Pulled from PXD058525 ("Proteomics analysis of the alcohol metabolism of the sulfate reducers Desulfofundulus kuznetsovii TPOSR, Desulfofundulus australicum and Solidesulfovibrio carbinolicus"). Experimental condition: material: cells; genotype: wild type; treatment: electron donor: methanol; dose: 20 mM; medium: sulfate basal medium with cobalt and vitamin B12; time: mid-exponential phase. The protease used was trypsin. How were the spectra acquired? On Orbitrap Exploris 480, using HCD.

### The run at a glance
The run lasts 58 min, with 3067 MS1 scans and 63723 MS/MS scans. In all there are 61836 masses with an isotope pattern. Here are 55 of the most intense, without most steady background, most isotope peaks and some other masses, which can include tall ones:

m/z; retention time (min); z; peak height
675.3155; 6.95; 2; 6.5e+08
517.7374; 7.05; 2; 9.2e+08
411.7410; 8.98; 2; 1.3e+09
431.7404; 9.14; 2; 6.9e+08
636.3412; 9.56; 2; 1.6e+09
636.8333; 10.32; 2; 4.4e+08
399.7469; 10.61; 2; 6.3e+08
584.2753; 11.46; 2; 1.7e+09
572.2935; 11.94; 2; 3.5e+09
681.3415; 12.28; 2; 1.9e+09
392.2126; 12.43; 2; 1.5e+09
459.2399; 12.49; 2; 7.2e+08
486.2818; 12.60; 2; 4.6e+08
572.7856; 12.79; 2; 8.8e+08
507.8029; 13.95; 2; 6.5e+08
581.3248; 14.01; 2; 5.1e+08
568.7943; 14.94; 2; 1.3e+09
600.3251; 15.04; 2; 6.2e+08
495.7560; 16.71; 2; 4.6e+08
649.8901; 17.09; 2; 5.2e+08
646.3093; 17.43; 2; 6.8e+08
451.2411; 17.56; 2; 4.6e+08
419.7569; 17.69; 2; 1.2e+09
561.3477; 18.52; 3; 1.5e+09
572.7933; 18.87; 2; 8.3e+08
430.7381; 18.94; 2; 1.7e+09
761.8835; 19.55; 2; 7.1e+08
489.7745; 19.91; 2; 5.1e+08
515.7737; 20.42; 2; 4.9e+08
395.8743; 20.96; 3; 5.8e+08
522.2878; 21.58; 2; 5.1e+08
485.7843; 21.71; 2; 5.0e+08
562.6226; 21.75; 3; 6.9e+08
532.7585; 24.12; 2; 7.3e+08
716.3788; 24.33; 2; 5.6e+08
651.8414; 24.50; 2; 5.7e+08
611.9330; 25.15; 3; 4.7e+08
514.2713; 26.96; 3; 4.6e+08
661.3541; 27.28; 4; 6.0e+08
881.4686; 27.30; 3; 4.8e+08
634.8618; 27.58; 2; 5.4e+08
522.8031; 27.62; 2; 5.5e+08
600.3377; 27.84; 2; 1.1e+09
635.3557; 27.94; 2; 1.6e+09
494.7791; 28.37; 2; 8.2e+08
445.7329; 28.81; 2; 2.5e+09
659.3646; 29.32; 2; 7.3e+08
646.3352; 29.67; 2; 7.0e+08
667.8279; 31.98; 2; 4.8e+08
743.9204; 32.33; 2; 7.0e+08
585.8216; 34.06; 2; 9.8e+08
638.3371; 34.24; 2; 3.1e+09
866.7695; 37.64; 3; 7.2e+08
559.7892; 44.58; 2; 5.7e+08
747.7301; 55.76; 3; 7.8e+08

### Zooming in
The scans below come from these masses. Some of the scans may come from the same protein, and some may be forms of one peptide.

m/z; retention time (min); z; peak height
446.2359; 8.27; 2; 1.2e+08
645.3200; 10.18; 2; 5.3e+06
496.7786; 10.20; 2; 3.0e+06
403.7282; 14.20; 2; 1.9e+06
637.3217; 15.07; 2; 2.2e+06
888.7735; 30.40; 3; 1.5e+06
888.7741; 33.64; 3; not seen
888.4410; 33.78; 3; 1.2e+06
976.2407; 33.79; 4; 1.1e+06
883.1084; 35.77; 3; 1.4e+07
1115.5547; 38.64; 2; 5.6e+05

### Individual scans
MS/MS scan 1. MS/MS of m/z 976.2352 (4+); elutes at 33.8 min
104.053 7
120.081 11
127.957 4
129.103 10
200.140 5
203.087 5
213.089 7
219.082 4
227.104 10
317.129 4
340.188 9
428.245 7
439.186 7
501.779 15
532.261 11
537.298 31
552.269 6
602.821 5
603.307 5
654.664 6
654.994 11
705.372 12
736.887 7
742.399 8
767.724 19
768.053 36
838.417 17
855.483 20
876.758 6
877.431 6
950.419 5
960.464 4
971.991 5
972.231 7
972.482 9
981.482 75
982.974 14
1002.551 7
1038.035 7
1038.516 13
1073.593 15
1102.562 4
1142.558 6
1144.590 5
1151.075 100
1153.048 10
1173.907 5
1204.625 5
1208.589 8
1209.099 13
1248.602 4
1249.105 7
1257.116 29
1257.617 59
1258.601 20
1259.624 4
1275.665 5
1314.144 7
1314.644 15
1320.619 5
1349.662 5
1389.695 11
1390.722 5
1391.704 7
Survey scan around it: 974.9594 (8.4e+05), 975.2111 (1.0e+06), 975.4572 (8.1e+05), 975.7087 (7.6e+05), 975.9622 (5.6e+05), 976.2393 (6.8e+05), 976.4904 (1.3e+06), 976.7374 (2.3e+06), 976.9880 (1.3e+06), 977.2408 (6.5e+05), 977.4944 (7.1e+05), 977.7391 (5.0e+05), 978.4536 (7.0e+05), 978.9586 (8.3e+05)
Matched peaks:
immonium M 104.053
immonium F 120.081
internal AK 200.140
internal MA 203.087
internal PD 213.089
b2 219.082
internal PE 227.104
internal MAN 317.129
internal PEI 340.188
b8 2+ 428.245
internal PDPE 439.186
b9 2+ 501.779
b5 532.261
b10 2+ 537.298
internal PDPEI 552.269
b11 2+ 602.821
y18 3+ 654.664
y18 3+ 13C 654.994
y7 705.372
y14 2+ 736.887
b7 742.399
y21 3+ 767.724
y21 3+ 13C 768.053
y23 3+ 838.417
b8 855.483
precursor-NH3 4+ 971.991
y18-H2O 2+ 972.482
y18 2+ 981.482
b9 1002.551
y19 2+ 1038.035
b10 1073.593
y20 2+ 1102.562
y21-NH3 2+ 1142.558
y11 1144.590
y21 2+ 1151.075
b11 1204.625
y22 2+ 1208.589
y22 2+ 13C 1209.099
y23-NH3 2+ 1248.602
y23-NH3 2+ 13C 1249.105
y23 2+ 1257.116
y23 2+ 13C 1257.617
b12 1275.665
y24 2+ 1314.144
y24 2+ 13C 1314.644
y25 2+ 1349.662
b13 1389.695
Assignment: SMAKNPIIFAMANPDPEIPYNDAKEARPDAIMGTGR (strong, 90%)
Source protein: Malate dehydrogenase (C3Y92_04735, A0A4P6HIF0, Solidesulfovibrio carbinolicus)

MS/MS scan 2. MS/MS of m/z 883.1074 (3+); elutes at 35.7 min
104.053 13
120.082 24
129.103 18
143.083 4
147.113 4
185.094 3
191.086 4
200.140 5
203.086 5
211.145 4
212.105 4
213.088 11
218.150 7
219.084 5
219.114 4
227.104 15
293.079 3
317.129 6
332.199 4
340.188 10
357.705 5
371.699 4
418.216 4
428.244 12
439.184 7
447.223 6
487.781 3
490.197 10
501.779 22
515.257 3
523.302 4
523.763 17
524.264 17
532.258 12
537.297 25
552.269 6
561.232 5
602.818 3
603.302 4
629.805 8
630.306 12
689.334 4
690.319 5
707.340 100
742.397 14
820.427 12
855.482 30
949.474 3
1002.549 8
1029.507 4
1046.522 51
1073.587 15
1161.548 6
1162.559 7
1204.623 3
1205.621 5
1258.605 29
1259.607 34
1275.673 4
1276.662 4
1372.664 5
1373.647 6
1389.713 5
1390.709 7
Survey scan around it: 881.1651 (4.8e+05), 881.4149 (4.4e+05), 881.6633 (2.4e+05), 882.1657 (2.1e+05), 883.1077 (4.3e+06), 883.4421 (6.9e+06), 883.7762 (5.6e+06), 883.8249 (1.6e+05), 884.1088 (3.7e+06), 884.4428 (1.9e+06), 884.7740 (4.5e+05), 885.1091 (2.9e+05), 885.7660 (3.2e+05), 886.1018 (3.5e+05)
Compared with scan 1, the neutral mass is about 1254.61 Da lighter. The peaks in common include scan 1's b9, b9 2+, b10, b10 2+, b11, b11 2+, b12 and b13. Moved by the same mass, divided by the ion's charge: scan 1's y21 2+ to 523.763 (y9 2+ here), y23 2+ to 629.805 (y11 2+ here).
Matched peaks:
immonium M 104.053
immonium F 120.082
y1-H2O 129.103
y1 147.113
internal PD-CO 185.094
a2 191.086
y2-H2O 200.140
internal MA 203.086
internal PI 211.145
internal NP 212.105
internal PD 213.088
y2 218.150
b2 219.084
internal FA 219.114
internal PE 227.104
internal MAN 317.129
internal IFA 332.199
internal PEI 340.188
b7 2+ 371.699
b4 418.216
b8 2+ 428.244
internal PDPE 439.184
y4 447.223
internal PYND 490.197
b9 2+ 501.779
y9-NH3 2+ 515.257
y9 2+ 523.763
y9 2+ 13C 524.264
b5 532.258
b10 2+ 537.297
internal PDPEI 552.269
internal PYNDA 561.232
b11 2+ 602.818
y11 2+ 629.805
y6-H2O 689.334
y6-NH3 690.319
y6 707.340
b7 742.397
y7 820.427
b8 855.482
y8 949.474
b9 1002.549
y9 1046.522
b10 1073.587
y10 1161.548
y10 13C 1162.559
b11 1204.623
b11 13C 1205.621
y11 1258.605
y11 13C 1259.607
b12 1275.673
b13 1389.713
b13 13C 1390.709
Assignment: SMAKNPIIFAMANPDPEIPYNDAK (very strong, 99%)
Source protein: Malate dehydrogenase (C3Y92_04735, A0A4P6HIF0, Solidesulfovibrio carbinolicus)

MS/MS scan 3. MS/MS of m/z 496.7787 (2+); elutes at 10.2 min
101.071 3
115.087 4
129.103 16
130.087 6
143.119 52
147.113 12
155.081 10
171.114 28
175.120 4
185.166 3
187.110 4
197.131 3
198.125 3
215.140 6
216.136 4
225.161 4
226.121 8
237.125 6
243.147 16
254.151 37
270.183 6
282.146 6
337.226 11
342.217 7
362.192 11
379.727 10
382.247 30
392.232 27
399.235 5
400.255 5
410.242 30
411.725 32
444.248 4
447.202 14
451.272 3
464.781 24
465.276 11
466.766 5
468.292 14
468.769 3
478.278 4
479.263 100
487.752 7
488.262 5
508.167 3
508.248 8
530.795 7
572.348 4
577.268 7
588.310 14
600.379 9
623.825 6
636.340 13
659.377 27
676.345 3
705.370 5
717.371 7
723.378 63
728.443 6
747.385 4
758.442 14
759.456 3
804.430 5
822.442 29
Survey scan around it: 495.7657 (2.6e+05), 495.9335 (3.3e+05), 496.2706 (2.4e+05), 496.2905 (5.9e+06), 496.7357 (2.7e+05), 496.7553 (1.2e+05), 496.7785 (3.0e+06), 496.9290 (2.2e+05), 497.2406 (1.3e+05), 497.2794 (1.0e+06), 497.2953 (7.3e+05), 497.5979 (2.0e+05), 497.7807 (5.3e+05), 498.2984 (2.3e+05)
Matched peaks:
y1-H2O 129.103
y1-NH3 130.087
a2 143.119
y1 147.113
b2 171.114
b3 270.183
y6 2+ 362.192
y7-CH4SO 2+ 379.727
y7 2+ 411.725
y4-CH4SO 444.248
precursor-CH4SO 2+ 464.781
b5-NH3 468.292
precursor-NH3 2+ 488.262
y4 508.248
y5 636.340
y6-CH4SO 659.377
y6-H2O 705.370
y6 723.378
b7 747.385
y7-CH4SO 758.442
y7-H2O 804.430
y7 822.442
Assignment: GLVSKDM(ox)VK (very strong, 99%)
Source protein: Malate dehydrogenase (C3Y92_04735, A0A4P6HIF0, Solidesulfovibrio carbinolicus)

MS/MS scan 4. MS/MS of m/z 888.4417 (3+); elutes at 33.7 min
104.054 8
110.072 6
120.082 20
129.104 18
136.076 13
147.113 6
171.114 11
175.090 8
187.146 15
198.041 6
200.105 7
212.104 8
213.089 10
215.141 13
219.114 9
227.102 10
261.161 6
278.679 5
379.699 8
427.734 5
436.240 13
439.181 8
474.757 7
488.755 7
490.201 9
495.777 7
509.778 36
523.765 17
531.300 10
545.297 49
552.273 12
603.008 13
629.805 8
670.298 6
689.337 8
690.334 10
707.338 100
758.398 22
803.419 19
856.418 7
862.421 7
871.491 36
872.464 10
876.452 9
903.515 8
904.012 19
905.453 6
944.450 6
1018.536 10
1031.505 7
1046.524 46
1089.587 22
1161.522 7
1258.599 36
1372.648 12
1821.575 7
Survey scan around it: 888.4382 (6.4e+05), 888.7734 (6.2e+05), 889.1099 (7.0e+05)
Compared with scan 2, this peptide measures about 16.00 Da heavier. Shared peaks include that scan's y1, y6, y9, y9 2+, y11 and y11 2+. Shifted by that mass, divided by the ion's charge: scan 2's b7 to 758.398, b7 2+ to 379.699, b8 to 871.491, b8 2+ to 436.240, b9 to 1018.536.
Matched peaks:
immonium M 104.054
immonium F 120.082
y1-H2O 129.104
immonium Y 136.076
y1 147.113
internal NP 212.104
internal PD 213.089
internal FA 219.114
internal PE 227.102
internal IF 261.161
b7 2+ 379.699
b8-NH3 2+ 427.734
b8 2+ 436.240
b9 2+ 509.778
y9 2+ 523.765
b10 2+ 545.297
internal PDPEI 552.273
y11 2+ 629.805
y6-H2O 689.337
y6 707.338
b7 758.398
b8 871.491
y17-H2O 2+ 944.450
b9 1018.536
y9 1046.524
b10 1089.587
y11 1258.599
y12 1372.648
Assignment: SM(ox)AKNPIIFAMANPDPEIPYNDAK (strong, 90%)
Source protein: Malate dehydrogenase (C3Y92_04735, A0A4P6HIF0, Solidesulfovibrio carbinolicus)

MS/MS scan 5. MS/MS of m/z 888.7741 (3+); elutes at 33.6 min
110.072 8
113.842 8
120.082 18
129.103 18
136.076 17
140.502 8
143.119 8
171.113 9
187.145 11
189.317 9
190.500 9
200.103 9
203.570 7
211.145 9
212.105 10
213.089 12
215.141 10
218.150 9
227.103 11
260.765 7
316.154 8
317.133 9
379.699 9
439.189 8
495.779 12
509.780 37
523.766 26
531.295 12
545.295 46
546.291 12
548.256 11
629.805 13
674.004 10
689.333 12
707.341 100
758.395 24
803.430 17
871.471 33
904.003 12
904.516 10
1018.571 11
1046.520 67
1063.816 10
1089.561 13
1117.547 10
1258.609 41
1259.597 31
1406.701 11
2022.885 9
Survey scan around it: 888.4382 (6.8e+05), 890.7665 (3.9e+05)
Matched peaks:
immonium F 120.082
y1-H2O 129.103
immonium Y 136.076
internal PI 211.145
internal NP 212.105
internal PD 213.089
y2 218.150
internal PE 227.103
y3-NH3 316.154
b7 2+ 379.699
internal PDPE 439.189
b9 2+ 509.780
y9 2+ 523.766
b10 2+ 545.295
b5 548.256
y11 2+ 629.805
y6-H2O 689.333
y6 707.341
b7 758.395
b8 871.471
y9 1046.520
b10 1089.561
y11 1258.609
Assignment: SM(ox)AKNPIIFAMANPDPEIPYNDAK at M+1 (moderate, 80%); alternatively SM(ox)AKNPIIFAMAN(deam)PDPEIPYNDAK (very weak, 10%)
Source protein: Malate dehydrogenase (C3Y92_04735, A0A4P6HIF0, Solidesulfovibrio carbinolicus)

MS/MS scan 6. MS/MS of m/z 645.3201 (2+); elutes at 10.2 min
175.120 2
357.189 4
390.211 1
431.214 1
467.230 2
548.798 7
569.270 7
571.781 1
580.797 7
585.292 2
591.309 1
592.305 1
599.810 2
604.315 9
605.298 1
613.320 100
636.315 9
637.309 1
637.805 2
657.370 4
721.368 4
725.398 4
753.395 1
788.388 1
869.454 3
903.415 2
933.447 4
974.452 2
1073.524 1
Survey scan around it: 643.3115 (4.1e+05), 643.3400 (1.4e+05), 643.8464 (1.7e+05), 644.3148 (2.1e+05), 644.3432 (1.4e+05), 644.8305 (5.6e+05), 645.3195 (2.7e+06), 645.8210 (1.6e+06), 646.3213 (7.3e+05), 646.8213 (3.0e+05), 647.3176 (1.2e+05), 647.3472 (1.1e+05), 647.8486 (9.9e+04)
Matched peaks:
y1 175.120
b3 357.189
y4 390.211
y9 2+ 467.230
y11-CH4SO 2+ 548.798
b5 569.270
y11 2+ 580.797
precursor-CH4SO 2+ 613.320
precursor-H2O 2+ 636.315
y7-CH4SO 657.370
y7 721.368
a7 725.398
b7 753.395
y9-CH4SO 869.454
y9 933.447
Assignment: EARPDAIM(ox)GTGR (very strong, 99%)
Source protein: Malate dehydrogenase (C3Y92_04735, A0A4P6HIF0, Solidesulfovibrio carbinolicus)

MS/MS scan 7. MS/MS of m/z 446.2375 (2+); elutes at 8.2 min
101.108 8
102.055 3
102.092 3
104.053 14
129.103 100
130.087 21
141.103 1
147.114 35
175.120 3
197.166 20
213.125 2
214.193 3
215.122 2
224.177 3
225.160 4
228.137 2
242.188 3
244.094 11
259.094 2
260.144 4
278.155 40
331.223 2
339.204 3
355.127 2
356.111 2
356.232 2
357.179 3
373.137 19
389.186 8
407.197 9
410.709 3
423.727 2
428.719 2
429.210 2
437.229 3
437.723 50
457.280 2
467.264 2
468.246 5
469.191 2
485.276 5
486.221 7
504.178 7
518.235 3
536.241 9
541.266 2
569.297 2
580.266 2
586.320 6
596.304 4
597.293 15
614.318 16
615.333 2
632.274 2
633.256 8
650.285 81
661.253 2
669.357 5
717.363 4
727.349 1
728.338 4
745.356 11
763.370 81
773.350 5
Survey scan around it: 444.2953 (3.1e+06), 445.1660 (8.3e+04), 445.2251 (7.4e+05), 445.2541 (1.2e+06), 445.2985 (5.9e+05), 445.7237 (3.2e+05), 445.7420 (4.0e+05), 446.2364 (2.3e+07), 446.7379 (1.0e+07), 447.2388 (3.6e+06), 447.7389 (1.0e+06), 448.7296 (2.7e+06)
Matched peaks:
a1 101.108
immonium E 102.055
immonium M 104.053
y1-H2O 129.103
y1-NH3 130.087
y1 147.114
a2 214.193
b2-H2O 224.177
b2-NH3 225.160
internal IN 228.137
b2 242.188
internal NE 244.094
internal EE 259.094
y2-H2O 260.144
y2 278.155
b3-NH3 339.204
internal NEE-H2O 355.127
b3 356.232
internal INE 357.179
internal NEE 373.137
y3-H2O 389.186
y3 407.197
precursor-H2O 2+ 437.229
precursor-NH3 2+ 437.723
a4 457.280
b4-H2O 467.264
b4-NH3 468.246
b4 485.276
internal INEE 486.221
internal NEEM 504.178
y4-H2O 518.235
y4 536.241
a5 586.320
b5-H2O 596.304
b5-NH3 597.293
b5 614.318
y5-H2O 632.274
y5-NH3 633.256
y5 650.285
a6 717.363
b6-H2O 727.349
b6-NH3 728.338
b6 745.356
y6 763.370
Assignment: KINEEMK (very strong, 99%)
Source protein: Malate dehydrogenase (C3Y92_04735, A0A4P6HIF0, Solidesulfovibrio carbinolicus)

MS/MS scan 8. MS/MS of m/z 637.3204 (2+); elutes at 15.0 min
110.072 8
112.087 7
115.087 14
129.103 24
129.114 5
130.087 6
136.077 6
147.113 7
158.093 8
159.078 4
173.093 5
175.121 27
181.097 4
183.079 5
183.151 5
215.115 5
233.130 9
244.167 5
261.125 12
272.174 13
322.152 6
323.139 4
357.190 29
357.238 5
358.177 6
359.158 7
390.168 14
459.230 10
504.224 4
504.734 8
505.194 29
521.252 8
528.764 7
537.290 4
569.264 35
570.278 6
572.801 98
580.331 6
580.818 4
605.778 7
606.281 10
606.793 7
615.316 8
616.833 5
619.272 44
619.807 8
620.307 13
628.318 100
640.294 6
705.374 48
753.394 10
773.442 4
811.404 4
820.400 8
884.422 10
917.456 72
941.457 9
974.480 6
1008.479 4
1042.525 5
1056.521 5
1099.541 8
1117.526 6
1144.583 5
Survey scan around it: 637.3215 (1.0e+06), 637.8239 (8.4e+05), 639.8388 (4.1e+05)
Compared with scan 6, the neutral mass is about 16.00 Da lighter. The peaks in common include that scan's b3, b5, b7 and y1. Moved by the same mass, divided by the ion's charge: scan 6's y7 to 705.374, y9 to 917.456, y9 2+ to 459.230, y11 2+ to 572.801.
Matched peaks:
immonium R-NH3 112.087
immonium R 129.114
y1-NH3 158.093
internal GT 159.078
a2 173.093
y1 175.121
b2-H2O 183.079
y2-NH3 215.115
b3 357.190
y9 2+ 459.230
y5-NH3 504.224
y5 521.252
y10-NH3 2+ 528.764
y10 2+ 537.290
b5 569.264
y11 2+ 572.801
precursor-H2O 2+ 628.318
y7 705.374
b7 753.394
y8 820.400
b8 884.422
y9 917.456
b9 941.457
y10-NH3 1056.521
y11 1144.583
Assignment: EARPDAIMGTGR (very strong, 99%)
Source protein: Malate dehydrogenase (C3Y92_04735, A0A4P6HIF0, Solidesulfovibrio carbinolicus)

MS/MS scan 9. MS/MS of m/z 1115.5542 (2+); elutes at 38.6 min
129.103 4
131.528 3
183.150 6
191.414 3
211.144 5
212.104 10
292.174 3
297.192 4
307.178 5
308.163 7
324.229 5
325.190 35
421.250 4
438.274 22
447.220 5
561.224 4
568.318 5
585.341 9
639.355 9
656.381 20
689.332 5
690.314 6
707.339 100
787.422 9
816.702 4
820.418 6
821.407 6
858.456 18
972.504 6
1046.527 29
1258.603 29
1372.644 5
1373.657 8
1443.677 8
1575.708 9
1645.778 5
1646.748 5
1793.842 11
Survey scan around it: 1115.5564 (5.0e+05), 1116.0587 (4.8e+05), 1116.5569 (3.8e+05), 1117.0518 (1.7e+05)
Relative to scan 2, the neutral mass is about 417.21 Da lighter. The peaks in common include that scan's y4, y6, y7, y9 and y11. Shifted by that mass: that scan's b7 to 325.190 (b3 here), b8 to 438.274 (b4 here), b9 to 585.341 (b5 here), b10 to 656.381 (b6 here), b11 to 787.422 (b7 here).
Matched peaks:
y1-H2O 129.103
internal PI-CO 183.150
internal PI 211.144
b2 212.104
a3 297.192
b3-H2O 307.178
b3-NH3 308.163
internal PII 324.229
b3 325.190
b4-NH3 421.250
b4 438.274
y4 447.220
b5-NH3 568.318
b5 585.341
b6-NH3 639.355
b6 656.381
y6-H2O 689.332
y6-NH3 690.314
y6 707.339
b7 787.422
y7 820.418
b8 858.456
b9 972.504
y9 1046.527
y11 1258.603
y12 1372.644
y12 13C 1373.657
y13 1443.677
y15 1645.778
Assignment: NPIIFAMANPDPEIPYNDAK (very strong, 99%)
Source protein: Malate dehydrogenase (C3Y92_04735, A0A4P6HIF0, Solidesulfovibrio carbinolicus)

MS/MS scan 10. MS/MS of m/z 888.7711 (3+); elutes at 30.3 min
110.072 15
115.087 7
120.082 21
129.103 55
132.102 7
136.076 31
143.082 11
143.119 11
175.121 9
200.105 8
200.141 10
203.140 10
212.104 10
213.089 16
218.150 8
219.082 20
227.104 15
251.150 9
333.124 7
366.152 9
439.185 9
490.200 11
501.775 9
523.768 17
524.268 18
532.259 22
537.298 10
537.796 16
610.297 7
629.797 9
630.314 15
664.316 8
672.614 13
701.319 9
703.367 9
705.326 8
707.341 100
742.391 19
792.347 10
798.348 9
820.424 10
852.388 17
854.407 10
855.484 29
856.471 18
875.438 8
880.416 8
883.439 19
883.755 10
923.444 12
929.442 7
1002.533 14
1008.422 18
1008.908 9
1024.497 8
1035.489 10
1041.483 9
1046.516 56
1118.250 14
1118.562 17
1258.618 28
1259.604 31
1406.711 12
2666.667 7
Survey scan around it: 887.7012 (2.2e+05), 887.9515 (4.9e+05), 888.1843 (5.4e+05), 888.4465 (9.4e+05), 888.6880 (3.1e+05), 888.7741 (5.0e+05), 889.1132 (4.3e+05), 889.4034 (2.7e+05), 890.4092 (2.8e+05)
Matched peaks:
immonium F 120.082
y1-H2O 129.103
immonium Y 136.076
y2-H2O 200.141
internal NP 212.104
internal PD 213.089
y2 218.150
b2 219.082
internal PE 227.104
internal M(ox)AN 333.124
internal FAM(ox) 366.152
internal PDPE 439.185
internal PYND 490.200
b9 2+ 501.775
y9 2+ 523.768
y9 2+ 13C 524.268
b5 532.259
b10 2+ 537.298
b10 2+ 13C 537.796
y5 610.297
y11 2+ 629.797
b13 2+ 703.367
y6 707.341
b7 742.391
y7 820.424
b8 855.484
b9 1002.533
y9 1046.516
y11 1258.618
Assignment: SMAKNPIIFAM(ox)ANPDPEIPYNDAK at M+1 (moderate, 75%); alternatively SMAKNPIIFAM(ox)AN(deam)PDPEIPYNDAK (very weak, 10%)
Source protein: Malate dehydrogenase (C3Y92_04735, A0A4P6HIF0, Solidesulfovibrio carbinolicus)

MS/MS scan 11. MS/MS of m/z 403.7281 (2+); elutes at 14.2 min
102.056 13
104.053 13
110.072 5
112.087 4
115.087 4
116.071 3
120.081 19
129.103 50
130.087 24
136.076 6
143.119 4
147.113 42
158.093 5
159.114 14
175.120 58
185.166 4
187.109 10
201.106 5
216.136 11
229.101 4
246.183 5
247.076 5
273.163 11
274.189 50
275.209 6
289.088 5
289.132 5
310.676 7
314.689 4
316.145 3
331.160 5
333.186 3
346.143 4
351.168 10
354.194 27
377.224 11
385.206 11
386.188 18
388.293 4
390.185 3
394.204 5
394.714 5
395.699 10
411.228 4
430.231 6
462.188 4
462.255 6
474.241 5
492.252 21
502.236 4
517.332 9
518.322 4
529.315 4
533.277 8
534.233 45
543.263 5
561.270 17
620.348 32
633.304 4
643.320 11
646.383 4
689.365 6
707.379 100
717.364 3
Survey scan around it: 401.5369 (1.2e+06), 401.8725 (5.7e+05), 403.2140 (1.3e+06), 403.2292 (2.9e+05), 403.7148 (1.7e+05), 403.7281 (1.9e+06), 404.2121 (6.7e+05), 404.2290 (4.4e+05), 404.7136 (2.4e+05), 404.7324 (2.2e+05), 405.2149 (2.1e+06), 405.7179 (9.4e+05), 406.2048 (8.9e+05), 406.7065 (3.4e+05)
Matched peaks:
immonium M 104.053
y1-H2O 129.103
y1-NH3 130.087
y1 147.113
a2 159.114
b2 187.109
internal SK 216.136
y2 246.183
internal DM 247.076
y5 2+ 310.676
internal SKD 331.160
internal DMV 346.143
y6 2+ 354.194
y3 377.224
b4 430.231
y4-H2O 474.241
y4 492.252
a5 533.277
b5-H2O 543.263
b5 561.270
y5 620.348
b6-NH3 643.320
y6-H2O 689.365
y6 707.379
Assignment: VSKDMVK (very strong, 99%)
Source protein: Malate dehydrogenase (C3Y92_04735, A0A4P6HIF0, Solidesulfovibrio carbinolicus)

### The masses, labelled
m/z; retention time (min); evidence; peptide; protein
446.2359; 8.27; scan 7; KINEEMK; Malate dehydrogenase (A0A4P6HIF0)
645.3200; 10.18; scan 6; EARPDAIM(ox)GTGR; Malate dehydrogenase (A0A4P6HIF0)
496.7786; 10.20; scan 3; GLVSKDM(ox)VK; Malate dehydrogenase (A0A4P6HIF0)
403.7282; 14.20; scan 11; VSKDMVK; Malate dehydrogenase (A0A4P6HIF0)
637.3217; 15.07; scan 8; EARPDAIMGTGR; Malate dehydrogenase (A0A4P6HIF0)
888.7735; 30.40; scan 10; SMAKNPIIFAM(ox)ANPDPEIPYNDAK at M+1 (uncertain); Malate dehydrogenase (A0A4P6HIF0)
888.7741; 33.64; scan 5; SM(ox)AKNPIIFAMANPDPEIPYNDAK at M+1 (uncertain); Malate dehydrogenase (A0A4P6HIF0)
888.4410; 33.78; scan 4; SM(ox)AKNPIIFAMANPDPEIPYNDAK; Malate dehydrogenase (A0A4P6HIF0)
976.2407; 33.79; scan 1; SMAKNPIIFAMANPDPEIPYNDAKEARPDAIMGTGR; Malate dehydrogenase (A0A4P6HIF0)
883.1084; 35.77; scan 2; SMAKNPIIFAMANPDPEIPYNDAK; Malate dehydrogenase (A0A4P6HIF0)
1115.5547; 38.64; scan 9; NPIIFAMANPDPEIPYNDAK; Malate dehydrogenase (A0A4P6HIF0)

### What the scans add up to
- Scans 1, 2, 3, 4, 5, 6, 7, 8, 9, 10 and 11: 7 peptides of Malate dehydrogenase (C3Y92_04735, A0A4P6HIF0, Solidesulfovibrio carbinolicus). These scans cover residues 265-309 and 336-342 of its 439 residues.